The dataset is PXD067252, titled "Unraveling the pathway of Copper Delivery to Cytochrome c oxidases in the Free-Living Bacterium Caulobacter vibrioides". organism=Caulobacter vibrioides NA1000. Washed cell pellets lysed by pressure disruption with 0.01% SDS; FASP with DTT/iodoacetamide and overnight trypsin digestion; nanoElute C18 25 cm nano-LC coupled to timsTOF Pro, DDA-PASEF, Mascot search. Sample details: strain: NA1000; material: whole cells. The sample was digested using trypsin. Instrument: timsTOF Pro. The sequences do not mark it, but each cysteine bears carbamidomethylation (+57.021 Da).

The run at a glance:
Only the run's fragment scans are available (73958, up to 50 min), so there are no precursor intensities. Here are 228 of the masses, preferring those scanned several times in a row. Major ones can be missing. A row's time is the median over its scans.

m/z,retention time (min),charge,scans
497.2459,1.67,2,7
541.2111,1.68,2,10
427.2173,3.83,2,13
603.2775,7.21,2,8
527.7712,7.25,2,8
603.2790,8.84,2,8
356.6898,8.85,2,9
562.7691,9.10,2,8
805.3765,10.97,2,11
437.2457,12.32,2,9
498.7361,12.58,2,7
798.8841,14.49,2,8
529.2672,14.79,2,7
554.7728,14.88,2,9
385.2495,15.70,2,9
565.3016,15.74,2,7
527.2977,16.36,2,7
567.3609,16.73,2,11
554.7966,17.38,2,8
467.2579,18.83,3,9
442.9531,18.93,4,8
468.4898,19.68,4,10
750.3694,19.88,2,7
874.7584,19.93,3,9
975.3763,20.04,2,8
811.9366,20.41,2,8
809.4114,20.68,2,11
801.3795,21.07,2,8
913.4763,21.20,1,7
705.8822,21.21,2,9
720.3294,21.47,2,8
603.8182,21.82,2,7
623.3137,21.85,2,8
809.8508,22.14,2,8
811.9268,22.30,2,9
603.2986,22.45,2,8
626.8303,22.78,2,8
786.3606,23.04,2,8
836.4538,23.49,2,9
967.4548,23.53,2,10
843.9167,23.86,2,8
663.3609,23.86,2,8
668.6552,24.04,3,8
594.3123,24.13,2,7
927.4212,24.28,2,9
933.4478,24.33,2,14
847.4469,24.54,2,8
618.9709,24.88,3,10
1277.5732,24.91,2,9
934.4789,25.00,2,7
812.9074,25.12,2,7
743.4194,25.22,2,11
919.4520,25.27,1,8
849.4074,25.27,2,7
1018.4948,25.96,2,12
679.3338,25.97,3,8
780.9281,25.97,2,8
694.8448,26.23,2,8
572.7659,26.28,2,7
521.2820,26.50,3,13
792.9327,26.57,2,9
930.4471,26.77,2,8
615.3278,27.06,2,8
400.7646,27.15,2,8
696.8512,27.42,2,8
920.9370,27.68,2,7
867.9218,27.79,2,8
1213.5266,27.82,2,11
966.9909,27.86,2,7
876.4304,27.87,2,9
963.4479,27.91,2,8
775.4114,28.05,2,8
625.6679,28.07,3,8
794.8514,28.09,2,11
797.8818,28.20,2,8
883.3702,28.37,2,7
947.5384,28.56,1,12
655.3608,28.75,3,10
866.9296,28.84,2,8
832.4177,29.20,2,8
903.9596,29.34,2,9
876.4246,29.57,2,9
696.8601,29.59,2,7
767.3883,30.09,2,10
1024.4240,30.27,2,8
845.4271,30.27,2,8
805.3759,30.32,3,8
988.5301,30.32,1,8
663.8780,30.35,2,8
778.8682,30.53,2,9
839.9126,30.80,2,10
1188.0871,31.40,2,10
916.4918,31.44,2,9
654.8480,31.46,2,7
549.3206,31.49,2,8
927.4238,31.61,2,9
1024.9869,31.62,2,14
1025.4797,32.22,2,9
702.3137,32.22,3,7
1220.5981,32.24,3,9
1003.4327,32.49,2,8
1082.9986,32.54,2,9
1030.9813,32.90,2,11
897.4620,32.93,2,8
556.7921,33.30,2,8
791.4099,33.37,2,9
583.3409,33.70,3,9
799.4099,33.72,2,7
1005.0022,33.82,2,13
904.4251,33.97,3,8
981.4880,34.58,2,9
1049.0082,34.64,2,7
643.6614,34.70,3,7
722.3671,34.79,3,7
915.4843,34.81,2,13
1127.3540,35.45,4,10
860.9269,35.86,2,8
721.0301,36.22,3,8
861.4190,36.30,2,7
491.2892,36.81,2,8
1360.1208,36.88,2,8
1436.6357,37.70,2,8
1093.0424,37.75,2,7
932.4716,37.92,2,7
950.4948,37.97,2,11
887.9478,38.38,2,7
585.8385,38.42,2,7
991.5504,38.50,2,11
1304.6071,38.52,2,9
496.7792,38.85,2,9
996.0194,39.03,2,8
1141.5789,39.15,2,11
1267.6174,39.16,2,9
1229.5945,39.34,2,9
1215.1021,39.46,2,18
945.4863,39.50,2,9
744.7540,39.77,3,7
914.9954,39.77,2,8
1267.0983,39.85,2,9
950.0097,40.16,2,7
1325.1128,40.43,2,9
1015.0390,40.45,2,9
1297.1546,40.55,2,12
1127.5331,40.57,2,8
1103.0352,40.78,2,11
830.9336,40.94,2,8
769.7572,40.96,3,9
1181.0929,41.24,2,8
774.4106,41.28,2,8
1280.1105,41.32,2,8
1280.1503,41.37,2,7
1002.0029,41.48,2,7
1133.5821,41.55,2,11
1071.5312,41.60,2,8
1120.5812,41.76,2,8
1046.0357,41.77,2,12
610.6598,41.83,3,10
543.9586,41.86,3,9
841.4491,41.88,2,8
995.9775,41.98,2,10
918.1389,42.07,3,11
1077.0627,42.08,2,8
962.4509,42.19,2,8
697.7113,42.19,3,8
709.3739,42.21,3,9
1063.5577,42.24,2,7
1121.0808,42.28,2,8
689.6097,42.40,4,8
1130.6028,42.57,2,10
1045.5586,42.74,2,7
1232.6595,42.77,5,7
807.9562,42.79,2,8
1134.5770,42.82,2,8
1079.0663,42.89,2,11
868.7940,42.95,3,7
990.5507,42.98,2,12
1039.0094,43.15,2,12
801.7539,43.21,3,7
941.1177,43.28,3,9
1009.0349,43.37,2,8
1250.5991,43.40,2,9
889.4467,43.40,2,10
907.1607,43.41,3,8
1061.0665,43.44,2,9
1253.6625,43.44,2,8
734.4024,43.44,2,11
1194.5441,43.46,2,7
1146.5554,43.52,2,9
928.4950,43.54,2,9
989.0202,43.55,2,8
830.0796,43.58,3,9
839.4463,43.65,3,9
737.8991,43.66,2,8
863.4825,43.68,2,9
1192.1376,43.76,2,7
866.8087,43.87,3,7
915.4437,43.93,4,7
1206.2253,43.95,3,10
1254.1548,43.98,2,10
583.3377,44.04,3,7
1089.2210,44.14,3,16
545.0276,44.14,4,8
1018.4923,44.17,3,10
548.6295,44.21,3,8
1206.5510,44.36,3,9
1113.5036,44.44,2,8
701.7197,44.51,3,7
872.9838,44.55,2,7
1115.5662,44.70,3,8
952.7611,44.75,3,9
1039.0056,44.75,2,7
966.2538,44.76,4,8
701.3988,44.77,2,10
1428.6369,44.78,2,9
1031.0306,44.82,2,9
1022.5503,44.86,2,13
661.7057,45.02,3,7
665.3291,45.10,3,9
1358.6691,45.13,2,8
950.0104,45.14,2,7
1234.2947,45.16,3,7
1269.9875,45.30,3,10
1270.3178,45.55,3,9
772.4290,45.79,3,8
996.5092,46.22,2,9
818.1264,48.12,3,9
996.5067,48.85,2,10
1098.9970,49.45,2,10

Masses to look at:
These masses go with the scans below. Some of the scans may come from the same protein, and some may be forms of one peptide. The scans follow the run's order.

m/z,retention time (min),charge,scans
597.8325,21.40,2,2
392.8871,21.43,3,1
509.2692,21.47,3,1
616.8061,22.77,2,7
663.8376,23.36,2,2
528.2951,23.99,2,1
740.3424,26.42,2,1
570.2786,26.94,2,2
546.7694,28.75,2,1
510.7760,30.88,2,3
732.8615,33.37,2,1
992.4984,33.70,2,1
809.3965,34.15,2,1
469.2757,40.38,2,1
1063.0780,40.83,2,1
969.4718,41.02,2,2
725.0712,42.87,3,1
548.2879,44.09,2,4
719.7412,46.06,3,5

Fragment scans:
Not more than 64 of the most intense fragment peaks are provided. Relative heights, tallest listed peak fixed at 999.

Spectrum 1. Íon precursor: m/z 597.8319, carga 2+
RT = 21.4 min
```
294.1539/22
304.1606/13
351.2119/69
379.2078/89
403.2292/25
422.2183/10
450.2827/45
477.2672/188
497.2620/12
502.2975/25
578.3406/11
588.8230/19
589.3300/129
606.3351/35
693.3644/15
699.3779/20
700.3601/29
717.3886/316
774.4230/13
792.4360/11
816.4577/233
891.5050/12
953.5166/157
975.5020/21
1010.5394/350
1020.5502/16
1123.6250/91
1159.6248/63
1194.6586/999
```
Interpretation: ALGHVQSVVER
Est. probability: 0.99
Other contenders: none close
Source protein: Beta sliding clamp (dnaN, B8GXP6)
Assignments:
```
294.1539/22 (int(GHV))
304.1606/13 (y2+)
351.2119/69 (a4+)
379.2078/89 (b4+)
403.2292/25 (y3+)
422.2183/10 (?)
450.2827/45 (?)
477.2672/188 (?)
497.2620/12 (y9-NH3++)
502.2975/25 (y4+)
578.3406/11 (a6+)
588.8230/19 (precursor-H2O++)
589.3300/129 (y5+)
606.3351/35 (b6+)
693.3644/15 (b7+)
699.3779/20 (y6-H2O+)
700.3601/29 (y6-NH3+)
717.3886/316 (y6+)
774.4230/13 (b8-H2O+)
792.4360/11 (b8+)
816.4577/233 (y7+)
891.5050/12 (b9+)
953.5166/157 (y8+)
975.5020/21 (?)
1010.5394/350 (y9+)
1020.5502/16 (b10+)
1123.6250/91 (y10+)
1159.6248/63 (?)
1194.6586/999 (precursor+)
```

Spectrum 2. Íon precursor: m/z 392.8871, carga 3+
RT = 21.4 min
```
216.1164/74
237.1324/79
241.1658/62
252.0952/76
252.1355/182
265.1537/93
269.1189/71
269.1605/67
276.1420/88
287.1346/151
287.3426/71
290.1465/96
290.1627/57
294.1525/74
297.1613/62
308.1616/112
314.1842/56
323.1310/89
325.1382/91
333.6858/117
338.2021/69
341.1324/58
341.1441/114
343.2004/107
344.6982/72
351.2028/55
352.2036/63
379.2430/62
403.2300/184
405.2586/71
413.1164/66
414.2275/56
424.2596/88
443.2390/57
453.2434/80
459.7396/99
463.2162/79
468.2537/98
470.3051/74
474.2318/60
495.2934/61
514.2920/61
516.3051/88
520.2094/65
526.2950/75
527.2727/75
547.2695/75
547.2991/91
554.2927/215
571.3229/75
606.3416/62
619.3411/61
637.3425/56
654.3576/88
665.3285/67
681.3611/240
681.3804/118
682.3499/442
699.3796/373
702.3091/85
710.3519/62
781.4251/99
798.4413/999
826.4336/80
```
Relative to scan 1, this peptide measures about 18.01 Da lighter. Recurring here: that scan's b6+ and y3+. Shifted by that mass: that scan's y5+ to 571.3229, y6+ to 699.3796, y7+ to 798.4413.
Interpretation: ALGHVQS[-18.0106]VVER
Est. probability: 0.90
Other contenders: none close
Source protein: Beta sliding clamp (dnaN, B8GXP6)
Assignments:
```
216.1164/74 (?)
237.1324/79 (int(HV))
241.1658/62 (?)
252.0952/76 (?)
252.1355/182 (?)
265.1537/93 (?)
269.1189/71 (?)
269.1605/67 (?)
276.1420/88 (?)
287.1346/151 (y2-NH3+)
287.3426/71 (?)
290.1465/96 (?)
290.1627/57 (?)
294.1525/74 (?)
297.1613/62 (?)
308.1616/112 (?)
314.1842/56 (?)
323.1310/89 (?)
325.1382/91 (?)
333.6858/117 (?)
338.2021/69 (?)
341.1324/58 (?)
341.1441/114 (?)
343.2004/107 (?)
344.6982/72 (?)
351.2028/55 (?)
352.2036/63 (?)
379.2430/62 (?)
403.2300/184 (y3+)
405.2586/71 (?)
413.1164/66 (?)
414.2275/56 (?)
424.2596/88 (?)
443.2390/57 (?)
453.2434/80 (?)
459.7396/99 (y8-NH3++)
463.2162/79 (?)
468.2537/98 (y8++)
470.3051/74 (?)
474.2318/60 (?)
495.2934/61 (?)
514.2920/61 (?)
516.3051/88 (?)
520.2094/65 (?)
526.2950/75 (?)
527.2727/75 (?)
547.2695/75 (?)
547.2991/91 (?)
554.2927/215 (y5-NH3+)
571.3229/75 (y5+)
606.3416/62 (b6+)
619.3411/61 (?)
637.3425/56 (?)
654.3576/88 (?)
665.3285/67 (?)
681.3611/240 (y6-H2O+)
681.3804/118 (?)
682.3499/442 (y6-NH3+)
699.3796/373 (y6+)
702.3091/85 (?)
710.3519/62 (?)
781.4251/99 (y7-NH3+)
798.4413/999 (y7+)
826.4336/80 (?)
```

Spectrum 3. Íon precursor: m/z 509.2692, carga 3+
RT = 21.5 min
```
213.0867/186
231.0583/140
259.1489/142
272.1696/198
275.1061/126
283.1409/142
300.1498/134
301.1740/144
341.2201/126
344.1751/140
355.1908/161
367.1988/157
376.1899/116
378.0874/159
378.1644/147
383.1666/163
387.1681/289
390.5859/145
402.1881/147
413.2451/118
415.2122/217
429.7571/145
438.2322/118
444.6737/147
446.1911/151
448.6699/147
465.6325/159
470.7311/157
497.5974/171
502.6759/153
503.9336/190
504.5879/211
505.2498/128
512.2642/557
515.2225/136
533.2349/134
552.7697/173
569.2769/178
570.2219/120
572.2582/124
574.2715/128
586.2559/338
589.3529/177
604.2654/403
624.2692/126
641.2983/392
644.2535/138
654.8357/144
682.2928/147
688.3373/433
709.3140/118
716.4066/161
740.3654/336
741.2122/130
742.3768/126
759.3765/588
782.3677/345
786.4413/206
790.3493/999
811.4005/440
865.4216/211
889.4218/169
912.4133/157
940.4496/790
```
Interpretation: AKTATLEAVEHAER
Est. probability: 0.90
Other contenders: none close
Source protein: DUF883 domain-containing protein (CCNA_03674, A0A0H3CC69)
Assignments:
```
213.0867/186 (?)
231.0583/140 (?)
259.1489/142 (?)
272.1696/198 (?)
275.1061/126 (?)
283.1409/142 (?)
300.1498/134 (?)
301.1740/144 (?)
341.2201/126 (?)
344.1751/140 (?)
355.1908/161 (b4-NH3+)
367.1988/157 (?)
376.1899/116 (?)
378.0874/159 (?)
378.1644/147 (?)
383.1666/163 (?)
387.1681/289 (?)
390.5859/145 (?)
402.1881/147 (?)
413.2451/118 (?)
415.2122/217 (?)
429.7571/145 (?)
438.2322/118 (?)
444.6737/147 (?)
446.1911/151 (?)
448.6699/147 (?)
465.6325/159 (?)
470.7311/157 (y8++)
497.5974/171 (?)
502.6759/153 (?)
503.9336/190 (?)
504.5879/211 (?)
505.2498/128 (?)
512.2642/557 (y4+)
515.2225/136 (?)
533.2349/134 (?)
552.7697/173 (?)
569.2769/178 (y10-NH3++)
570.2219/120 (?)
572.2582/124 (?)
574.2715/128 (?)
586.2559/338 (?)
589.3529/177 (?)
604.2654/403 (?)
624.2692/126 (y5-NH3+)
641.2983/392 (y5+)
644.2535/138 (?)
654.8357/144 (y12-H2O++)
682.2928/147 (?)
688.3373/433 (?)
709.3140/118 (?)
716.4066/161 (?)
740.3654/336 (y6+)
741.2122/130 (?)
742.3768/126 (?)
759.3765/588 (?)
782.3677/345 (?)
786.4413/206 (b8+)
790.3493/999 (?)
811.4005/440 (y7+)
865.4216/211 (?)
889.4218/169 (?)
912.4133/157 (?)
940.4496/790 (y8+)
```

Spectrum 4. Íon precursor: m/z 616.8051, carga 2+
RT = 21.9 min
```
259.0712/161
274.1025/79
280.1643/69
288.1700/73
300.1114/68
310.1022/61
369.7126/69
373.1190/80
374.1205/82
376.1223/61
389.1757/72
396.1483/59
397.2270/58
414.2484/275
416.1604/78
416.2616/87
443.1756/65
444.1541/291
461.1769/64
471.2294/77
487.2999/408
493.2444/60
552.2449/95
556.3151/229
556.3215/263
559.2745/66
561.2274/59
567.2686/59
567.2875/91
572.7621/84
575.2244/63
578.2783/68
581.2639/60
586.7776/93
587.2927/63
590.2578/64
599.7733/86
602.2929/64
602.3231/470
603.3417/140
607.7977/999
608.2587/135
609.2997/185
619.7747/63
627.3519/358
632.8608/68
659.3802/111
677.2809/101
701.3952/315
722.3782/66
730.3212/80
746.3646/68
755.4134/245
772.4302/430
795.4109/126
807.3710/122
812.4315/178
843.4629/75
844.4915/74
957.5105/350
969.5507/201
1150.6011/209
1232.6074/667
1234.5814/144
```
Interpretation: QM[+15.9949]NAAVDAGLAR
Est. probability: 0.99
Other contenders: none close
Source protein: Uncharacterized protein (CCNA_03889, A0A0H3ICS0)
Assignments:
```
259.0712/161 (b2-NH3+)
274.1025/79 (?)
280.1643/69 (?)
288.1700/73 (?)
300.1114/68 (?)
310.1022/61 (?)
369.7126/69 (?)
373.1190/80 (b3-NH3+)
374.1205/82 (?)
376.1223/61 (?)
389.1757/72 (?)
396.1483/59 (?)
397.2270/58 (?)
414.2484/275 (?)
416.1604/78 (?)
416.2616/87 (y4+)
443.1756/65 (b4-H2O+)
444.1541/291 (b4-NH3+)
461.1769/64 (b4+)
471.2294/77 (?)
487.2999/408 (y5+)
493.2444/60 (?)
552.2449/95 (?)
556.3151/229 (?)
556.3215/263 (?)
559.2745/66 (?)
561.2274/59 (?)
567.2686/59 (?)
567.2875/91 (b6-CH4SO+)
572.7621/84 (?)
575.2244/63 (?)
578.2783/68 (?)
581.2639/60 (?)
586.7776/93 (?)
587.2927/63 (?)
590.2578/64 (?)
599.7733/86 (?)
602.2929/64 (?)
602.3231/470 (y6+)
603.3417/140 (?)
607.7977/999 (precursor-H2O++)
608.2587/135 (?)
609.2997/185 (?)
619.7747/63 (?)
627.3519/358 (?)
632.8608/68 (?)
659.3802/111 (?)
677.2809/101 (?)
701.3952/315 (y7+)
722.3782/66 (?)
730.3212/80 (?)
746.3646/68 (?)
755.4134/245 (y8-NH3+)
772.4302/430 (y8+)
795.4109/126 (?)
807.3710/122 (?)
812.4315/178 (?)
843.4629/75 (y9+)
844.4915/74 (?)
957.5105/350 (y10+)
969.5507/201 (?)
1150.6011/209 (?)
1232.6074/667 (precursor+)
1234.5814/144 (?)
```
Likely also present: SADFGQAAAPAAR (2+, m/z 616.81): b3+ 274.1025, y4+ 414.2484, y6+ 556.3215, y7+ 627.3519, y9+ 812.4315

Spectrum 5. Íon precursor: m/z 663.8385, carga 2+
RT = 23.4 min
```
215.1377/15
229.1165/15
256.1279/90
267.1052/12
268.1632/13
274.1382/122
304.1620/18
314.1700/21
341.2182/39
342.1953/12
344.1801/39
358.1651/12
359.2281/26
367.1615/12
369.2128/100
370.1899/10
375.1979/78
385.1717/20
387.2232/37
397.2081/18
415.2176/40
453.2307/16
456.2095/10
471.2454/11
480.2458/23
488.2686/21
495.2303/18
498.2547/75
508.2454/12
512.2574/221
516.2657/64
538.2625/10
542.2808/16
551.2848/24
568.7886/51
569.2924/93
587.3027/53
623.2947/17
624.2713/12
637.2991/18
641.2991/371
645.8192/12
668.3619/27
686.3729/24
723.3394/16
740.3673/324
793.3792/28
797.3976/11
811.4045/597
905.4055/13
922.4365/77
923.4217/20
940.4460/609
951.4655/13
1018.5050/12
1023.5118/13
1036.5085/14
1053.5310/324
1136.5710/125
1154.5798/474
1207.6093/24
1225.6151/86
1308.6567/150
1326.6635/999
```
Relative to scan 3, the neutral mass is about 199.12 Da lighter. Recurring here: that scan's y4+, y5+, y6+, y7+ and y8+.
Interpretation: TATLEAVEHAER
Est. probability: 0.99
Other contenders: none close
Source protein: DUF883 domain-containing protein (CCNA_03674, A0A0H3CC69)
Assignments:
```
215.1377/15 (int(TL))
229.1165/15 (int(VE))
256.1279/90 (b3-H2O+)
267.1052/12 (?)
268.1632/13 (?)
274.1382/122 (b3+)
304.1620/18 (y2+)
314.1700/21 (int(LEA))
341.2182/39 (?)
342.1953/12 (?)
344.1801/39 (int(TLE))
358.1651/12 (?)
359.2281/26 (a4+)
367.1615/12 (?)
369.2128/100 (b4-H2O+)
370.1899/10 (?)
375.1979/78 (y3+)
385.1717/20 (?)
387.2232/37 (b4+)
397.2081/18 (?)
415.2176/40 (int(ATLE))
453.2307/16 (?)
456.2095/10 (?)
471.2454/11 (?)
480.2458/23 (?)
488.2686/21 (a5+)
495.2303/18 (y4-NH3+)
498.2547/75 (b5-H2O+)
508.2454/12 (?)
512.2574/221 (y4+)
516.2657/64 (b5+)
538.2625/10 (?)
542.2808/16 (?)
551.2848/24 (?)
568.7886/51 (y10-H2O++)
569.2924/93 (b6-H2O+)
587.3027/53 (b6+)
623.2947/17 (y5-H2O+)
624.2713/12 (y5-NH3+)
637.2991/18 (?)
641.2991/371 (y5+)
645.8192/12 (?)
668.3619/27 (b7-H2O+)
686.3729/24 (b7+)
723.3394/16 (y6-NH3+)
740.3673/324 (y6+)
793.3792/28 (?)
797.3976/11 (b8-H2O+)
811.4045/597 (y7+)
905.4055/13 (?)
922.4365/77 (y8-H2O+)
923.4217/20 (y8-NH3+)
940.4460/609 (y8+)
951.4655/13 (?)
1018.5050/12 (?)
1023.5118/13 (b10+)
1036.5085/14 (y9-NH3+)
1053.5310/324 (y9+)
1136.5710/125 (y10-H2O+)
1154.5798/474 (y10+)
1207.6093/24 (y11-H2O+)
1225.6151/86 (y11+)
1308.6567/150 (?)
1326.6635/999 (precursor+)
```

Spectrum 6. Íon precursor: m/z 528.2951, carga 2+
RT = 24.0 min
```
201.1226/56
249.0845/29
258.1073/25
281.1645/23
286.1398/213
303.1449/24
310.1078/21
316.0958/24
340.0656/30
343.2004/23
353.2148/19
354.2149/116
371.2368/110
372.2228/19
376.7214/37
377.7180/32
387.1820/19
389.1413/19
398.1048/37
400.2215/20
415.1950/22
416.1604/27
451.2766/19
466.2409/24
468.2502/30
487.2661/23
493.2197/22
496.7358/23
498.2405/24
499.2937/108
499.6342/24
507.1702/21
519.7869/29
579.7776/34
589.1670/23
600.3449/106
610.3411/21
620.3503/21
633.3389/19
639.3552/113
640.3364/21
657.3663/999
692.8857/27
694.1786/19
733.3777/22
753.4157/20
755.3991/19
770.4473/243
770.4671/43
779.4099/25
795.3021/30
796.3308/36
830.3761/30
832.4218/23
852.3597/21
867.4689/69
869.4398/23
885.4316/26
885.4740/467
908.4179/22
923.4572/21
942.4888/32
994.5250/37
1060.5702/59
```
Interpretation: AVDIGTQPVR
Est. probability: 0.99
Other contenders: none close
Source protein: Uncharacterized protein (CCNA_03889, A0A0H3ICS0)
Assignments:
```
201.1226/56 (?)
249.0845/29 (?)
258.1073/25 (?)
281.1645/23 (?)
286.1398/213 (b3+)
303.1449/24 (?)
310.1078/21 (?)
316.0958/24 (?)
340.0656/30 (?)
343.2004/23 (?)
353.2148/19 (?)
354.2149/116 (y3-NH3+)
371.2368/110 (y3+)
372.2228/19 (?)
376.7214/37 (y7-H2O++)
377.7180/32 (?)
387.1820/19 (?)
389.1413/19 (?)
398.1048/37 (?)
400.2215/20 (?)
415.1950/22 (?)
416.1604/27 (?)
451.2766/19 (?)
466.2409/24 (?)
468.2502/30 (?)
487.2661/23 (?)
493.2197/22 (?)
496.7358/23 (?)
498.2405/24 (?)
499.2937/108 (y4+)
499.6342/24 (?)
507.1702/21 (?)
519.7869/29 (precursor-NH3++)
579.7776/34 (?)
589.1670/23 (?)
600.3449/106 (y5+)
610.3411/21 (?)
620.3503/21 (?)
633.3389/19 (?)
639.3552/113 (y6-H2O+)
640.3364/21 (y6-NH3+)
657.3663/999 (y6+)
692.8857/27 (?)
694.1786/19 (?)
733.3777/22 (?)
753.4157/20 (y7-NH3+)
755.3991/19 (?)
770.4473/243 (y7+)
770.4671/43 (?)
779.4099/25 (?)
795.3021/30 (?)
796.3308/36 (?)
830.3761/30 (?)
832.4218/23 (?)
852.3597/21 (?)
867.4689/69 (y8-H2O+)
869.4398/23 (?)
885.4316/26 (?)
885.4740/467 (y8+)
908.4179/22 (?)
923.4572/21 (?)
942.4888/32 (?)
994.5250/37 (?)
1060.5702/59 (?)
```

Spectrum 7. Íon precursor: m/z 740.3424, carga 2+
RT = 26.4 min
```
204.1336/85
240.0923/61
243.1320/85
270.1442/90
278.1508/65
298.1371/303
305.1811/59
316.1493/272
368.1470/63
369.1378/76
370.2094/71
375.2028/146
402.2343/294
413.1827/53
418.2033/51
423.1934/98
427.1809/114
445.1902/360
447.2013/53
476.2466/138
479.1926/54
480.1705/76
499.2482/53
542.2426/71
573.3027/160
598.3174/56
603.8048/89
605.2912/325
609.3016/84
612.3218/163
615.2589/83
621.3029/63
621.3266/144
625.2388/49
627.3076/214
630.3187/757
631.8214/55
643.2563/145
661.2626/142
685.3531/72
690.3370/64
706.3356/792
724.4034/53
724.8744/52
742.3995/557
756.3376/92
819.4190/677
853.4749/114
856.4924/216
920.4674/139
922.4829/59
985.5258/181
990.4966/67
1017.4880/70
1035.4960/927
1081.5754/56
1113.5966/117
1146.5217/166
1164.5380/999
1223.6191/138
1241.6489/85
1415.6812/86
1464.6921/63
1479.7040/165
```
Interpretation: DSLEN[+0.9840]TLTETEAR
Est. probability: 0.99
Other contenders: none close
Assignments:
```
204.1336/85 (?)
240.0923/61 (?)
243.1320/85 (int(LE))
270.1442/90 (?)
278.1508/65 (?)
298.1371/303 (b3-H2O+)
305.1811/59 (?)
316.1493/272 (b3+)
368.1470/63 (?)
369.1378/76 (?)
370.2094/71 (?)
375.2028/146 (y3+)
402.2343/294 (?)
413.1827/53 (?)
418.2033/51 (?)
423.1934/98 (?)
427.1809/114 (b4-H2O+)
445.1902/360 (b4+)
447.2013/53 (?)
476.2466/138 (y4+)
479.1926/54 (?)
480.1705/76 (?)
499.2482/53 (?)
542.2426/71 (?)
573.3027/160 (?)
598.3174/56 (?)
603.8048/89 (?)
605.2912/325 (y5+)
609.3016/84 (?)
612.3218/163 (?)
615.2589/83 (?)
621.3029/63 (?)
621.3266/144 (?)
625.2388/49 (?)
627.3076/214 (?)
630.3187/757 (?)
631.8214/55 (?)
643.2563/145 (b6-H2O+)
661.2626/142 (b6+)
685.3531/72 (?)
690.3370/64 (?)
706.3356/792 (y6+)
724.4034/53 (?)
724.8744/52 (?)
742.3995/557 (?)
756.3376/92 (b7-H2O+)
819.4190/677 (y7+)
853.4749/114 (?)
856.4924/216 (?)
920.4674/139 (y8+)
922.4829/59 (?)
985.5258/181 (?)
990.4966/67 (?)
1017.4880/70 (y9-H2O+)
1035.4960/927 (y9+)
1081.5754/56 (?)
1113.5966/117 (?)
1146.5217/166 (y10-H2O+)
1164.5380/999 (y10+)
1223.6191/138 (?)
1241.6489/85 (?)
1415.6812/86 (?)
1464.6921/63 (?)
1479.7040/165 (?)
```

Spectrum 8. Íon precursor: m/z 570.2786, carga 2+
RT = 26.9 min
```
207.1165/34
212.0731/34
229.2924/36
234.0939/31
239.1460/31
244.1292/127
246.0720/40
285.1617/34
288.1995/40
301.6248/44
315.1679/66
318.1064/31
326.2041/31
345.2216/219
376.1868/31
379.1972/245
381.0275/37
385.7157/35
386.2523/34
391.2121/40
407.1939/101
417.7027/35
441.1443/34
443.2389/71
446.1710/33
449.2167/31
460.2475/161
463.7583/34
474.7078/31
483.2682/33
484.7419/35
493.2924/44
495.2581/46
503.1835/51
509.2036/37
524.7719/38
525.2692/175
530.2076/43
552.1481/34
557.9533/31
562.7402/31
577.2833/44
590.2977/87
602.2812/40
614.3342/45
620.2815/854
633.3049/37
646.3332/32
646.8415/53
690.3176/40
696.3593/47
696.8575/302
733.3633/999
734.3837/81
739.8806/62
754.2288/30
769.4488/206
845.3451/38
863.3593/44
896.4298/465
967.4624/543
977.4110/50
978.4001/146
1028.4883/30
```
Interpretation: TAAYICDGIR
Est. probability: 0.99
Other contenders: none close
Source protein: 3-oxoadipyl-CoA thiolase (CCNA_02490, A0A0H3C9X2)
Assignments:
```
207.1165/34 (?)
212.0731/34 (?)
229.2924/36 (?)
234.0939/31 (?)
239.1460/31 (?)
244.1292/127 (b3+)
246.0720/40 (?)
285.1617/34 (?)
288.1995/40 (y2+)
301.6248/44 (?)
315.1679/66 (?)
318.1064/31 (?)
326.2041/31 (?)
345.2216/219 (y3+)
376.1868/31 (?)
379.1972/245 (a4+)
381.0275/37 (?)
385.7157/35 (?)
386.2523/34 (?)
391.2121/40 (?)
407.1939/101 (b4+)
417.7027/35 (?)
441.1443/34 (?)
443.2389/71 (?)
446.1710/33 (int(ICDG))
449.2167/31 (?)
460.2475/161 (y4+)
463.7583/34 (?)
474.7078/31 (?)
483.2682/33 (?)
484.7419/35 (?)
493.2924/44 (?)
495.2581/46 (?)
503.1835/51 (?)
509.2036/37 (?)
524.7719/38 (?)
525.2692/175 (?)
530.2076/43 (?)
552.1481/34 (?)
557.9533/31 (?)
562.7402/31 (?)
577.2833/44 (?)
590.2977/87 (?)
602.2812/40 (y5-H2O+)
614.3342/45 (?)
620.2815/854 (y5+)
633.3049/37 (?)
646.3332/32 (?)
646.8415/53 (?)
690.3176/40 (?)
696.3593/47 (?)
696.8575/302 (?)
733.3633/999 (y6+)
734.3837/81 (?)
739.8806/62 (?)
754.2288/30 (?)
769.4488/206 (?)
845.3451/38 (?)
863.3593/44 (?)
896.4298/465 (y7+)
967.4624/543 (y8+)
977.4110/50 (?)
978.4001/146 (?)
1028.4883/30 (?)
```

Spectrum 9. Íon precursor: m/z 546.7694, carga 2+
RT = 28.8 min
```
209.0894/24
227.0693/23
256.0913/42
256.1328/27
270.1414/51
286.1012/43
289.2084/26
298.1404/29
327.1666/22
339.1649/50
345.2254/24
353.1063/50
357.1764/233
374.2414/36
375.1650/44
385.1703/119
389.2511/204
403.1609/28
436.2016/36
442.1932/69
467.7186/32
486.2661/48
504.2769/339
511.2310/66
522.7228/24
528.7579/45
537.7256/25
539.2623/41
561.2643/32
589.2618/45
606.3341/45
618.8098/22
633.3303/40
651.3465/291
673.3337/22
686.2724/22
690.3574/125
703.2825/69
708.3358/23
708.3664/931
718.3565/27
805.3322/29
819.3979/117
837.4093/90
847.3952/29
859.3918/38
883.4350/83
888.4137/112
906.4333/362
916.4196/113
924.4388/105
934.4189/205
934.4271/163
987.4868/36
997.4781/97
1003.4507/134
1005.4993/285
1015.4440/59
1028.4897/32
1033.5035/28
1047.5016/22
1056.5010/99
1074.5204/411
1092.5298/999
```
Interpretation: SVS[-18.0106]EGFDTLR
Est. probability: 0.85
Other contenders: none close
Source protein: DUF883 domain-containing protein (CCNA_03674, A0A0H3CC69)
Assignments:
```
209.0894/24 (?)
227.0693/23 (?)
256.0913/42 (int(S[-18.0106]EG))
256.1328/27 (?)
270.1414/51 (?)
286.1012/43 (?)
289.2084/26 (?)
298.1404/29 (int(VS[-18.0106]E))
327.1666/22 (?)
339.1649/50 (?)
345.2254/24 (?)
353.1063/50 (?)
357.1764/233 (a4+)
374.2414/36 (?)
375.1650/44 (?)
385.1703/119 (b4+)
389.2511/204 (y3+)
403.1609/28 (int(S[-18.0106]EGF))
436.2016/36 (?)
442.1932/69 (b5+)
467.7186/32 (?)
486.2661/48 (y4-H2O+)
504.2769/339 (y4+)
511.2310/66 (?)
522.7228/24 (?)
528.7579/45 (?)
537.7256/25 (?)
539.2623/41 (?)
561.2643/32 (a6+)
589.2618/45 (b6+)
606.3341/45 (?)
618.8098/22 (?)
633.3303/40 (y5-H2O+)
651.3465/291 (y5+)
673.3337/22 (?)
686.2724/22 (b7-H2O+)
690.3574/125 (y6-H2O+)
703.2825/69 (?)
708.3358/23 (?)
708.3664/931 (y6+)
718.3565/27 (?)
805.3322/29 (b8+)
819.3979/117 (y7-H2O+)
837.4093/90 (y7+)
847.3952/29 (?)
859.3918/38 (?)
883.4350/83 (?)
888.4137/112 (y8-H2O+)
906.4333/362 (y8+)
916.4196/113 (?)
924.4388/105 (?)
934.4189/205 (?)
934.4271/163 (?)
987.4868/36 (y9-H2O+)
997.4781/97 (?)
1003.4507/134 (?)
1005.4993/285 (y9+)
1015.4440/59 (?)
1028.4897/32 (?)
1033.5035/28 (?)
1047.5016/22 (?)
1056.5010/99 (?)
1074.5204/411 (?)
1092.5298/999 (precursor+)
```

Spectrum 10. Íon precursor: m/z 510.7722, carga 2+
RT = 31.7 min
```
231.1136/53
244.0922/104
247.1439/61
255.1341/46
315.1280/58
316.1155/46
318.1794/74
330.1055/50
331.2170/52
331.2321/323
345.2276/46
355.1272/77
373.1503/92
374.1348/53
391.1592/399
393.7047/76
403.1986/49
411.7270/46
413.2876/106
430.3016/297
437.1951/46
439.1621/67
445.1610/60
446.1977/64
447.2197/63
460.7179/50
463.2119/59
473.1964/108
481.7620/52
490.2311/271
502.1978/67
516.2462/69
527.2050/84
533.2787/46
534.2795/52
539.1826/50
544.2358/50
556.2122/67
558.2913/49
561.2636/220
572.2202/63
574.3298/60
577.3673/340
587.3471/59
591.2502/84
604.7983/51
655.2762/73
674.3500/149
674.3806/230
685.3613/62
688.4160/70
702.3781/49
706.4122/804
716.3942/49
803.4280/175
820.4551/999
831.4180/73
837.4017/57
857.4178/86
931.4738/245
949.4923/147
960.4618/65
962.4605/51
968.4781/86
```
Interpretation: AENEFVALK
Est. probability: 0.99
Other contenders: none close
Assignments:
```
231.1136/53 (?)
244.0922/104 (int(EN))
247.1439/61 (int(FV))
255.1341/46 (?)
315.1280/58 (b3+)
316.1155/46 (?)
318.1794/74 (int(FVA))
330.1055/50 (?)
331.2170/52 (?)
331.2321/323 (y3+)
345.2276/46 (?)
355.1272/77 (?)
373.1503/92 (int(NEF-H2O))
374.1348/53 (?)
391.1592/399 (int(NEF))
393.7047/76 (?)
403.1986/49 (?)
411.7270/46 (?)
413.2876/106 (?)
430.3016/297 (y4+)
437.1951/46 (?)
439.1621/67 (?)
445.1610/60 (?)
446.1977/64 (?)
447.2197/63 (int(EFVA))
460.7179/50 (?)
463.2119/59 (?)
473.1964/108 (?)
481.7620/52 (?)
490.2311/271 (int(NEFV))
502.1978/67 (?)
516.2462/69 (?)
527.2050/84 (?)
533.2787/46 (?)
534.2795/52 (?)
539.1826/50 (?)
544.2358/50 (?)
556.2122/67 (?)
558.2913/49 (?)
561.2636/220 (?)
572.2202/63 (?)
574.3298/60 (?)
577.3673/340 (y5+)
587.3471/59 (?)
591.2502/84 (?)
604.7983/51 (?)
655.2762/73 (?)
674.3500/149 (?)
674.3806/230 (?)
685.3613/62 (?)
688.4160/70 (?)
702.3781/49 (?)
706.4122/804 (y6+)
716.3942/49 (?)
803.4280/175 (y7-NH3+)
820.4551/999 (y7+)
831.4180/73 (?)
837.4017/57 (?)
857.4178/86 (?)
931.4738/245 (y8-H2O+)
949.4923/147 (y8+)
960.4618/65 (?)
962.4605/51 (?)
968.4781/86 (?)
```

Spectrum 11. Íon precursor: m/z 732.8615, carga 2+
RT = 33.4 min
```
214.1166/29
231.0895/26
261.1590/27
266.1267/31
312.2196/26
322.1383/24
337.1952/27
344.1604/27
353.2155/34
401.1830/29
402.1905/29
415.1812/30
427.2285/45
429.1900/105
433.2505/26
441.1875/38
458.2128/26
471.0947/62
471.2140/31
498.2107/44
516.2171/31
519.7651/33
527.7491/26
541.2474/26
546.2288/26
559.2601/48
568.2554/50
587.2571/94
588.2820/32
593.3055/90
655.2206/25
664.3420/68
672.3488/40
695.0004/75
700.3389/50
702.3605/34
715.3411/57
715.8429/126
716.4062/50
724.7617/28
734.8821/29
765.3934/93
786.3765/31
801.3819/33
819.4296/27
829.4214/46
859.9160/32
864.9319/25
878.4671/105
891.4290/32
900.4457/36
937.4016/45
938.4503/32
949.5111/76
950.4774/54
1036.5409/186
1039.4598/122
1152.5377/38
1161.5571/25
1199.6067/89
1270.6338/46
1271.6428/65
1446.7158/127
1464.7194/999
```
Interpretation: GHAYSALTAFEAAR
Est. probability: 0.99
Other contenders: none close
Source protein: tRNA synthetase class I, catalytic domain protein (CCNA_02288, A0A0H3CAA8)
Assignments:
```
214.1166/29 (?)
231.0895/26 (?)
261.1590/27 (?)
266.1267/31 (b3+)
312.2196/26 (?)
322.1383/24 (int(AYS))
337.1952/27 (?)
344.1604/27 (?)
353.2155/34 (?)
401.1830/29 (?)
402.1905/29 (?)
415.1812/30 (?)
427.2285/45 (?)
429.1900/105 (b4+)
433.2505/26 (?)
441.1875/38 (?)
458.2128/26 (?)
471.0947/62 (?)
471.2140/31 (?)
498.2107/44 (b5-H2O+)
516.2171/31 (b5+)
519.7651/33 (?)
527.7491/26 (?)
541.2474/26 (?)
546.2288/26 (?)
559.2601/48 (a6+)
568.2554/50 (?)
587.2571/94 (b6+)
588.2820/32 (?)
593.3055/90 (y5+)
655.2206/25 (?)
664.3420/68 (y6+)
672.3488/40 (a7+)
695.0004/75 (?)
700.3389/50 (b7+)
702.3605/34 (?)
715.3411/57 (?)
715.8429/126 (?)
716.4062/50 (?)
724.7617/28 (?)
734.8821/29 (?)
765.3934/93 (y7+)
786.3765/31 (?)
801.3819/33 (b8+)
819.4296/27 (?)
829.4214/46 (?)
859.9160/32 (?)
864.9319/25 (?)
878.4671/105 (y8+)
891.4290/32 (?)
900.4457/36 (?)
937.4016/45 (?)
938.4503/32 (?)
949.5111/76 (y9+)
950.4774/54 (?)
1036.5409/186 (y10+)
1039.4598/122 (?)
1152.5377/38 (?)
1161.5571/25 (?)
1199.6067/89 (y11+)
1270.6338/46 (y12+)
1271.6428/65 (y12+ M+1)
1446.7158/127 (?)
1464.7194/999 (precursor+)
```

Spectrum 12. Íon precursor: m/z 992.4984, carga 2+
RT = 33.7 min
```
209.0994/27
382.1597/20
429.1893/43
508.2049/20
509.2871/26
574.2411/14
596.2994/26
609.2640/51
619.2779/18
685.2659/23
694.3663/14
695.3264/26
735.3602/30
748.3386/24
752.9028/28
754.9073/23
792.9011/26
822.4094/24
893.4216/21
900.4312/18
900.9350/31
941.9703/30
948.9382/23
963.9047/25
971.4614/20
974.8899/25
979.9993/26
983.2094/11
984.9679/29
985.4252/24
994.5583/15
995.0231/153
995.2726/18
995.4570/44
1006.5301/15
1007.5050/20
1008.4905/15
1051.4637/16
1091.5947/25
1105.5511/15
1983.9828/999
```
Interpretation: AIASGHNDLVIAGGVESMSR
Est. probability: 0.90
Other contenders: none close
Source protein: 3-oxoadipyl-CoA thiolase (CCNA_02490, A0A0H3C9X2)
Assignments:
```
209.0994/27 (?)
382.1597/20 (?)
429.1893/43 (?)
508.2049/20 (?)
509.2871/26 (?)
574.2411/14 (?)
596.2994/26 (?)
609.2640/51 (y5+)
619.2779/18 (?)
685.2659/23 (?)
694.3663/14 (?)
695.3264/26 (?)
735.3602/30 (?)
748.3386/24 (b8-H2O+)
752.9028/28 (b16++)
754.9073/23 (?)
792.9011/26 (y15++)
822.4094/24 (?)
893.4216/21 (y9+)
900.4312/18 (y18++)
900.9350/31 (y18++ M+1)
941.9703/30 (?)
948.9382/23 (?)
963.9047/25 (?)
971.4614/20 (?)
974.8899/25 (?)
979.9993/26 (?)
983.2094/11 (?)
984.9679/29 (?)
985.4252/24 (?)
994.5583/15 (?)
995.0231/153 (?)
995.2726/18 (?)
995.4570/44 (?)
1006.5301/15 (?)
1007.5050/20 (?)
1008.4905/15 (?)
1051.4637/16 (?)
1091.5947/25 (b11+)
1105.5511/15 (y11+)
1983.9828/999 (?)
```

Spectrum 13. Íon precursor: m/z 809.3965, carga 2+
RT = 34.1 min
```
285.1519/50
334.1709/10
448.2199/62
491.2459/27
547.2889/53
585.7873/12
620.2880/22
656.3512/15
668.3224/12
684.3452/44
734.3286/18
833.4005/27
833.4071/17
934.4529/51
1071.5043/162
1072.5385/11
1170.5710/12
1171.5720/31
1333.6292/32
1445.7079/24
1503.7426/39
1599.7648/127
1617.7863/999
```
Interpretation: NGLYVHTVNEGGETK
Est. probability: 0.99
Other contenders: none close
Source protein: Beta sliding clamp (dnaN, B8GXP6)
Assignments:
```
285.1519/50 (b3+)
334.1709/10 (?)
448.2199/62 (b4+)
491.2459/27 (y5+)
547.2889/53 (b5+)
585.7873/12 (y11++)
620.2880/22 (y6+)
656.3512/15 (a6+)
668.3224/12 (?)
684.3452/44 (b6+)
734.3286/18 (y7+)
833.4005/27 (y8+)
833.4071/17 (?)
934.4529/51 (y9+)
1071.5043/162 (y10+)
1072.5385/11 (?)
1170.5710/12 (y11+)
1171.5720/31 (?)
1333.6292/32 (y12+)
1445.7079/24 (?)
1503.7426/39 (y14+)
1599.7648/127 (?)
1617.7863/999 (precursor+)
```

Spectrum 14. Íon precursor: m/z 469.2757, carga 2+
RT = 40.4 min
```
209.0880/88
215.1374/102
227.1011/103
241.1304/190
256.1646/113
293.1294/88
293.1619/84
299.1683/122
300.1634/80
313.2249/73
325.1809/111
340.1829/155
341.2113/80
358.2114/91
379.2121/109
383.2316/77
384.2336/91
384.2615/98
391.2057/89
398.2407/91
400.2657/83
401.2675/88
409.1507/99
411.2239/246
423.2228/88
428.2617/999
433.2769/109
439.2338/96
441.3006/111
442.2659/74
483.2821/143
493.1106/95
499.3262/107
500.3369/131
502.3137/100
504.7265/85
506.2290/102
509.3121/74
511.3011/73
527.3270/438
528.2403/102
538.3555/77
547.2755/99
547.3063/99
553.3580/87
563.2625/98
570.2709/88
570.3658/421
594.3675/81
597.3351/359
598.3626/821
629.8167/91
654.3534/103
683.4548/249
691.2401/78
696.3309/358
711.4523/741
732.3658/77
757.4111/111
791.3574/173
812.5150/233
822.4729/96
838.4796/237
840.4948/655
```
Interpretation: LEPALAPAR
Est. probability: 0.80
Other contenders: none close
Source protein: CESA-like glycosyltransferase (CCNA_01247, A0A0H3C7N7), if the peptide is right
Assignments:
```
209.0880/88 (?)
215.1374/102 (a2+)
227.1011/103 (?)
241.1304/190 (?)
256.1646/113 (?)
293.1294/88 (?)
293.1619/84 (?)
299.1683/122 (?)
300.1634/80 (?)
313.2249/73 (?)
325.1809/111 (?)
340.1829/155 (b3+)
341.2113/80 (?)
358.2114/91 (?)
379.2121/109 (?)
383.2316/77 (a4+)
384.2336/91 (?)
384.2615/98 (?)
391.2057/89 (?)
398.2407/91 (?)
400.2657/83 (?)
401.2675/88 (?)
409.1507/99 (?)
411.2239/246 (b4+)
423.2228/88 (?)
428.2617/999 (?)
433.2769/109 (?)
439.2338/96 (?)
441.3006/111 (?)
442.2659/74 (?)
483.2821/143 (?)
493.1106/95 (?)
499.3262/107 (?)
500.3369/131 (?)
502.3137/100 (?)
504.7265/85 (?)
506.2290/102 (?)
509.3121/74 (?)
511.3011/73 (?)
527.3270/438 (y5+)
528.2403/102 (?)
538.3555/77 (?)
547.2755/99 (?)
547.3063/99 (?)
553.3580/87 (?)
563.2625/98 (?)
570.2709/88 (?)
570.3658/421 (?)
594.3675/81 (?)
597.3351/359 (?)
598.3626/821 (y6+)
629.8167/91 (?)
654.3534/103 (?)
683.4548/249 (?)
691.2401/78 (?)
696.3309/358 (?)
711.4523/741 (?)
732.3658/77 (?)
757.4111/111 (?)
791.3574/173 (?)
812.5150/233 (?)
822.4729/96 (?)
838.4796/237 (?)
840.4948/655 (?)
```

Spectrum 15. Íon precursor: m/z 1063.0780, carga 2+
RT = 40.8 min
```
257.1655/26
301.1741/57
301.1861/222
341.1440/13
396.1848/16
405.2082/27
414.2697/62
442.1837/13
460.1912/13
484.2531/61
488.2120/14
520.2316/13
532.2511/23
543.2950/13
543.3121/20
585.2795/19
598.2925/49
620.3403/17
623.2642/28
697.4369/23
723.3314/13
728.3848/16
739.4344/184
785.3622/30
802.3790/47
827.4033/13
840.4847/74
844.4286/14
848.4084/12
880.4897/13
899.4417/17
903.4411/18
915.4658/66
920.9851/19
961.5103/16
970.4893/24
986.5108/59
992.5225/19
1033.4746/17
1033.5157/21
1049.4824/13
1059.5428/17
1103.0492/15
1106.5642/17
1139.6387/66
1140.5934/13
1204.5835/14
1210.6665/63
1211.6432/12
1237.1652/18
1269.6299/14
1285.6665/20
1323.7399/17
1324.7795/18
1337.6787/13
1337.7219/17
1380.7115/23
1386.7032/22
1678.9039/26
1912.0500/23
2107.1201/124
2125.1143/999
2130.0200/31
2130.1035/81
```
Interpretation: AAAAQANGFLAGEITPVEIPGK
Est. probability: 0.90
Other contenders: none close
Source protein: a variant or close relative of 3-oxoadipyl-CoA thiolase (CCNA_02490, A0A0H3C9X2)
Assignments:
```
257.1655/26 (?)
301.1741/57 (?)
301.1861/222 (y3+)
341.1440/13 (?)
396.1848/16 (b5-NH3+)
405.2082/27 (?)
414.2697/62 (y4+)
442.1837/13 (?)
460.1912/13 (?)
484.2531/61 (b6+)
488.2120/14 (?)
520.2316/13 (?)
532.2511/23 (?)
543.2950/13 (?)
543.3121/20 (y5+)
585.2795/19 (?)
598.2925/49 (b7+)
620.3403/17 (?)
623.2642/28 (?)
697.4369/23 (?)
723.3314/13 (?)
728.3848/16 (?)
739.4344/184 (y7+)
785.3622/30 (b9-NH3+)
802.3790/47 (b9+)
827.4033/13 (?)
840.4847/74 (y8+)
844.4286/14 (?)
848.4084/12 (?)
880.4897/13 (?)
899.4417/17 (?)
903.4411/18 (?)
915.4658/66 (b10+)
920.9851/19 (y18++)
961.5103/16 (?)
970.4893/24 (?)
986.5108/59 (b11+)
992.5225/19 (?)
1033.4746/17 (?)
1033.5157/21 (?)
1049.4824/13 (?)
1059.5428/17 (?)
1103.0492/15 (?)
1106.5642/17 (?)
1139.6387/66 (y11+)
1140.5934/13 (?)
1204.5835/14 (?)
1210.6665/63 (y12+)
1211.6432/12 (?)
1237.1652/18 (?)
1269.6299/14 (?)
1285.6665/20 (b14+)
1323.7399/17 (y13+)
1324.7795/18 (?)
1337.6787/13 (?)
1337.7219/17 (?)
1380.7115/23 (?)
1386.7032/22 (b15+)
1678.9039/26 (?)
1912.0500/23 (y19+)
2107.1201/124 (?)
2125.1143/999 (precursor+)
2130.0200/31 (?)
2130.1035/81 (?)
```

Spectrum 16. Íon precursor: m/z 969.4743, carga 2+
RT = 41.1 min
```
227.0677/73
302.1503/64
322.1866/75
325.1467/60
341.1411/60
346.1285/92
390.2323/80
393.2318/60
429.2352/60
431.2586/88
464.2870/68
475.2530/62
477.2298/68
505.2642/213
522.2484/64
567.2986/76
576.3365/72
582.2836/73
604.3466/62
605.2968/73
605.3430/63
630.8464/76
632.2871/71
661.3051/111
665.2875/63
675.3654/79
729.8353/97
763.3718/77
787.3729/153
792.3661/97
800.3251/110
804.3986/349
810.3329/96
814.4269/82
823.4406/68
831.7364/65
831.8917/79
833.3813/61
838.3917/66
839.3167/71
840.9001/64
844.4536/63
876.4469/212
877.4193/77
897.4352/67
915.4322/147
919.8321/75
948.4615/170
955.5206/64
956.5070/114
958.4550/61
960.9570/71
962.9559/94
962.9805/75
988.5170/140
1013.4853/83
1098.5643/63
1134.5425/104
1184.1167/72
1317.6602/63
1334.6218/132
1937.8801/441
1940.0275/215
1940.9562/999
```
Interpretation: YLLDVCGQ[+0.9840]IAGPQAEFR
Est. probability: 0.85
Other contenders: none close
Source protein: Beta sliding clamp (dnaN, B8GXP6)
Assignments:
```
227.0677/73 (?)
302.1503/64 (?)
322.1866/75 (y2+)
325.1467/60 (?)
341.1411/60 (?)
346.1285/92 (?)
390.2323/80 (?)
393.2318/60 (?)
429.2352/60 (?)
431.2586/88 (?)
464.2870/68 (?)
475.2530/62 (?)
477.2298/68 (?)
505.2642/213 (b4+)
522.2484/64 (?)
567.2986/76 (?)
576.3365/72 (?)
582.2836/73 (?)
604.3466/62 (?)
605.2968/73 (?)
605.3430/63 (?)
630.8464/76 (?)
632.2871/71 (?)
661.3051/111 (?)
665.2875/63 (?)
675.3654/79 (?)
729.8353/97 (?)
763.3718/77 (?)
787.3729/153 (y7-NH3+)
792.3661/97 (?)
800.3251/110 (?)
804.3986/349 (y7+)
810.3329/96 (?)
814.4269/82 (?)
823.4406/68 (?)
831.7364/65 (?)
831.8917/79 (?)
833.3813/61 (?)
838.3917/66 (?)
839.3167/71 (?)
840.9001/64 (?)
844.4536/63 (?)
876.4469/212 (?)
877.4193/77 (?)
897.4352/67 (?)
915.4322/147 (?)
919.8321/75 (?)
948.4615/170 (?)
955.5206/64 (?)
956.5070/114 (?)
958.4550/61 (?)
960.9570/71 (precursor-NH3++)
962.9559/94 (?)
962.9805/75 (?)
988.5170/140 (y9+)
1013.4853/83 (?)
1098.5643/63 (?)
1134.5425/104 (b10+)
1184.1167/72 (?)
1317.6602/63 (?)
1334.6218/132 (y12+)
1937.8801/441 (?)
1940.0275/215 (?)
1940.9562/999 (?)
```

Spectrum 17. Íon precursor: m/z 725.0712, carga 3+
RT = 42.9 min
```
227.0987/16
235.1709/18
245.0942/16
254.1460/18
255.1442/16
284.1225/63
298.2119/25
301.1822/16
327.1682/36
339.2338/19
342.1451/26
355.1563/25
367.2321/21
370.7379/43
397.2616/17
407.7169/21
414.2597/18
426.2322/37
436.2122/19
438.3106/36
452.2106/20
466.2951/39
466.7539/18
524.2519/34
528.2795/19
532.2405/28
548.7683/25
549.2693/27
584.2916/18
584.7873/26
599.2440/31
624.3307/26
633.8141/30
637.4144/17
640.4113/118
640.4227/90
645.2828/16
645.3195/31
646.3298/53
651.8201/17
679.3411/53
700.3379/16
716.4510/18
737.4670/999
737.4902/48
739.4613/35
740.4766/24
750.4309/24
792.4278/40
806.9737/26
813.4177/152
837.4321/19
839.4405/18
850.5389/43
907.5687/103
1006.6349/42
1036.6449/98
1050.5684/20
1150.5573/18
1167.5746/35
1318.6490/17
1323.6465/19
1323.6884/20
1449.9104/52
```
Interpretation: LALAEM[+15.9949]PAPEGAVGIPGVIVPR
Est. probability: 0.90
Other contenders: none close
Source protein: Beta sliding clamp (dnaN, B8GXP6)
Assignments:
```
227.0987/16 (?)
235.1709/18 (?)
245.0942/16 (int(M[+15.9949]P))
254.1460/18 (?)
255.1442/16 (y2-NH3+)
284.1225/63 (int(PEG))
298.2119/25 (b3+)
301.1822/16 (?)
327.1682/36 (?)
339.2338/19 (?)
342.1451/26 (?)
355.1563/25 (?)
367.2321/21 (int(VGIP))
370.7379/43 (?)
397.2616/17 (?)
407.7169/21 (?)
414.2597/18 (?)
426.2322/37 (?)
436.2122/19 (?)
438.3106/36 (?)
452.2106/20 (int(PAPEG))
466.2951/39 (?)
466.7539/18 (?)
524.2519/34 (?)
528.2795/19 (?)
532.2405/28 (?)
548.7683/25 (?)
549.2693/27 (?)
584.2916/18 (?)
584.7873/26 (?)
599.2440/31 (?)
624.3307/26 (?)
633.8141/30 (?)
637.4144/17 (?)
640.4113/118 (y6+)
640.4227/90 (?)
645.2828/16 (?)
645.3195/31 (b6+)
646.3298/53 (?)
651.8201/17 (?)
679.3411/53 (?)
700.3379/16 (?)
716.4510/18 (?)
737.4670/999 (y7+)
737.4902/48 (?)
739.4613/35 (?)
740.4766/24 (?)
750.4309/24 (?)
792.4278/40 (?)
806.9737/26 (?)
813.4177/152 (b8+)
837.4321/19 (?)
839.4405/18 (?)
850.5389/43 (y8+)
907.5687/103 (y9+)
1006.6349/42 (y10+)
1036.6449/98 (?)
1050.5684/20 (?)
1150.5573/18 (?)
1167.5746/35 (b12+)
1318.6490/17 (?)
1323.6465/19 (b14+)
1323.6884/20 (?)
1449.9104/52 (?)
```

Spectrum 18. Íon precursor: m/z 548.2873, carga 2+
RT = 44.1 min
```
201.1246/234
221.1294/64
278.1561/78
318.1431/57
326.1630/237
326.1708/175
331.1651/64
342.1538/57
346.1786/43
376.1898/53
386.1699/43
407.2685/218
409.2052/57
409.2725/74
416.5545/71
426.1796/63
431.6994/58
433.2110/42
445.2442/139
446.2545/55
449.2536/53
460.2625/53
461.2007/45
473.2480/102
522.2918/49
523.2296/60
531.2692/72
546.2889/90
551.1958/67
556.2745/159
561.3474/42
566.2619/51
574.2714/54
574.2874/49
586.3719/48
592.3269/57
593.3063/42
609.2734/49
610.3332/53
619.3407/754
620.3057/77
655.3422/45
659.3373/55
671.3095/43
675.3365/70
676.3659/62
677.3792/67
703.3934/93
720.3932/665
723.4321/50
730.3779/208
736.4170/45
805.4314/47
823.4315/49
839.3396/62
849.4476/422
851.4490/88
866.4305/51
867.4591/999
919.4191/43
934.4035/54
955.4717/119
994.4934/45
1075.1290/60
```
Interpretation: DLFTPDLFK
Est. probability: 0.99
Other contenders: none close
Source protein: Protein-L-isoaspartate O-methyltransferase (pcm, B8GX51)
Assignments:
```
201.1246/234 (a2+)
221.1294/64 (?)
278.1561/78 (?)
318.1431/57 (?)
326.1630/237 (?)
326.1708/175 (int(PDL))
331.1651/64 (?)
342.1538/57 (?)
346.1786/43 (int(FTP))
376.1898/53 (b3+)
386.1699/43 (?)
407.2685/218 (y3+)
409.2052/57 (?)
409.2725/74 (?)
416.5545/71 (?)
426.1796/63 (?)
431.6994/58 (?)
433.2110/42 (?)
445.2442/139 (?)
446.2545/55 (?)
449.2536/53 (?)
460.2625/53 (?)
461.2007/45 (int(FTPD))
473.2480/102 (?)
522.2918/49 (y4+)
523.2296/60 (?)
531.2692/72 (?)
546.2889/90 (a5+)
551.1958/67 (?)
556.2745/159 (b5-H2O+)
561.3474/42 (?)
566.2619/51 (?)
574.2714/54 (?)
574.2874/49 (b5+)
586.3719/48 (?)
592.3269/57 (?)
593.3063/42 (?)
609.2734/49 (?)
610.3332/53 (?)
619.3407/754 (y5+)
620.3057/77 (?)
655.3422/45 (?)
659.3373/55 (?)
671.3095/43 (b6-H2O+)
675.3365/70 (?)
676.3659/62 (?)
677.3792/67 (?)
703.3934/93 (?)
720.3932/665 (y6+)
723.4321/50 (?)
730.3779/208 (?)
736.4170/45 (?)
805.4314/47 (?)
823.4315/49 (?)
839.3396/62 (?)
849.4476/422 (y7-H2O+)
851.4490/88 (?)
866.4305/51 (?)
867.4591/999 (y7+)
919.4191/43 (?)
934.4035/54 (?)
955.4717/119 (?)
994.4934/45 (?)
1075.1290/60 (?)
```

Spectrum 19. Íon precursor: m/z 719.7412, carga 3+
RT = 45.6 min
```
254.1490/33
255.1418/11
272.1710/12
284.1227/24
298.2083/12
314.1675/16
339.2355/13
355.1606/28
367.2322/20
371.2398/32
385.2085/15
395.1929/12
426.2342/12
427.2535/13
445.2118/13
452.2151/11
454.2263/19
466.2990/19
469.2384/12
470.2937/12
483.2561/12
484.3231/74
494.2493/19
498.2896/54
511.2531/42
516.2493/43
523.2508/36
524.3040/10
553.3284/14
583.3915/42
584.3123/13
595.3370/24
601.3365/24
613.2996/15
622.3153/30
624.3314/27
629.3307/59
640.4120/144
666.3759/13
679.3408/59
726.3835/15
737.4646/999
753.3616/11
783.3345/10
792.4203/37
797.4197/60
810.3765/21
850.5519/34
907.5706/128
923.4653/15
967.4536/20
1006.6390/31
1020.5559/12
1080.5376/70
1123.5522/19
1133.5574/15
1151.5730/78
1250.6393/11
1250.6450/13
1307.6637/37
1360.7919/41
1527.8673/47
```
Compared with scan 17, the neutral mass is about 15.99 Da lighter. Recurring here: that scan's b3+, y6+, y7+, y8+, y9+ and y10+. Moved by the same mass: that scan's b6+ to 629.3307, b8+ to 797.4197, b12+ to 1151.5730, b14+ to 1307.6637.
Interpretation: LALAEMPAPEGAVGIPGVIVPR
Est. probability: 0.99
Other contenders: none close
Source protein: Beta sliding clamp (dnaN, B8GXP6)
Assignments:
```
254.1490/33 (int(PGV))
255.1418/11 (y2-NH3+)
272.1710/12 (y2+)
284.1227/24 (int(PEG))
298.2083/12 (b3+)
314.1675/16 (int(LAE))
339.2355/13 (?)
355.1606/28 (int(APEG))
367.2322/20 (int(VGIP))
371.2398/32 (y3+)
385.2085/15 (int(ALAE))
395.1929/12 (int(PAPE))
426.2342/12 (?)
427.2535/13 (?)
445.2118/13 (int(LAEM))
452.2151/11 (int(PAPEG))
454.2263/19 (int(PEGAV))
466.2990/19 (int(PGVIV))
469.2384/12 (?)
470.2937/12 (a5+)
483.2561/12 (?)
484.3231/74 (y4+)
494.2493/19 (?)
498.2896/54 (b5+)
511.2531/42 (int(PEGAVG))
516.2493/43 (?)
523.2508/36 (int(PAPEGA))
524.3040/10 (?)
553.3284/14 (?)
583.3915/42 (y5+)
584.3123/13 (?)
595.3370/24 (?)
601.3365/24 (a6+)
613.2996/15 (?)
622.3153/30 (?)
624.3314/27 (?)
629.3307/59 (b6+)
640.4120/144 (y6+)
666.3759/13 (?)
679.3408/59 (?)
726.3835/15 (b7+)
737.4646/999 (y7+)
753.3616/11 (?)
783.3345/10 (?)
792.4203/37 (?)
797.4197/60 (b8+)
810.3765/21 (?)
850.5519/34 (y8+)
907.5706/128 (y9+)
923.4653/15 (?)
967.4536/20 (?)
1006.6390/31 (y10+)
1020.5559/12 (?)
1080.5376/70 (b11+)
1123.5522/19 (?)
1133.5574/15 (b12-H2O+)
1151.5730/78 (b12+)
1250.6393/11 (?)
1250.6450/13 (b13+)
1307.6637/37 (b14+)
1360.7919/41 (y14+)
1527.8673/47 (?)
```

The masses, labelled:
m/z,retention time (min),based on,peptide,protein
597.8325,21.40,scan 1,ALGHVQSVVER,dnaN
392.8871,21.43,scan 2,ALGHVQS[-18.0106]VVER,dnaN
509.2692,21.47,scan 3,AKTATLEAVEHAER,DUF883 domain-containing protein (A0A0H3CC69)
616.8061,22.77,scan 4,QM[+15.9949]NAAVDAGLAR,Uncharacterized protein (A0A0H3ICS0)
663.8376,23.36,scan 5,TATLEAVEHAER,DUF883 domain-containing protein (A0A0H3CC69)
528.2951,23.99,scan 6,AVDIGTQPVR,Uncharacterized protein (A0A0H3ICS0)
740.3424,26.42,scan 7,DSLEN[+0.9840]TLTETEAR,-
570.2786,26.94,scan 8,TAAYICDGIR,3-oxoadipyl-CoA thiolase (A0A0H3C9X2)
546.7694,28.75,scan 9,SVS[-18.0106]EGFDTLR,DUF883 domain-containing protein (A0A0H3CC69)
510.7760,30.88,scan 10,AENEFVALK,-
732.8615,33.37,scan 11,GHAYSALTAFEAAR,"tRNA synthetase class I, catalytic domain protein (A0A0H3CAA8)"
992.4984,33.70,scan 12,AIASGHNDLVIAGGVESMSR,3-oxoadipyl-CoA thiolase (A0A0H3C9X2)
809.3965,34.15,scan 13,NGLYVHTVNEGGETK,dnaN
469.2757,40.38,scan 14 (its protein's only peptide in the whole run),LEPALAPAR (uncertain),"CESA-like glycosyltransferase (A0A0H3C7N7), if the peptide is right (rests on one peptide)"
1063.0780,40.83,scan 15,AAAAQANGFLAGEITPVEIPGK,a variant or close relative of 3-oxoadipyl-CoA thiolase (A0A0H3C9X2)
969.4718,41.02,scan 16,YLLDVCGQ[+0.9840]IAGPQAEFR,dnaN
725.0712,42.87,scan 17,LALAEM[+15.9949]PAPEGAVGIPGVIVPR,dnaN
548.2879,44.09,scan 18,DLFTPDLFK,pcm
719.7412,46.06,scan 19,LALAEMPAPEGAVGIPGVIVPR,dnaN

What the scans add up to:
- Scans 1, 2, 13, 16, 17 and 19: 4 peptides of Beta sliding clamp (dnaN, B8GXP6). These scans cover residues 13-23, 157-171, 182-203 and 329-345 of its 372 residues.
- Scans 3, 5 and 9: 3 peptides of DUF883 domain-containing protein (CCNA_03674, A0A0H3CC69). These scans cover residues 14-27 and 50-59 of its 114 residues.
- Scans 4 and 6: 2 peptides of Uncharacterized protein (CCNA_03889, A0A0H3ICS0). These scans cover residues 44-53 and 145-156 of its 173 residues.
- Scans 8, 12 and 15: 3 peptides of 3-oxoadipyl-CoA thiolase (CCNA_02490, A0A0H3C9X2) or of its close relatives.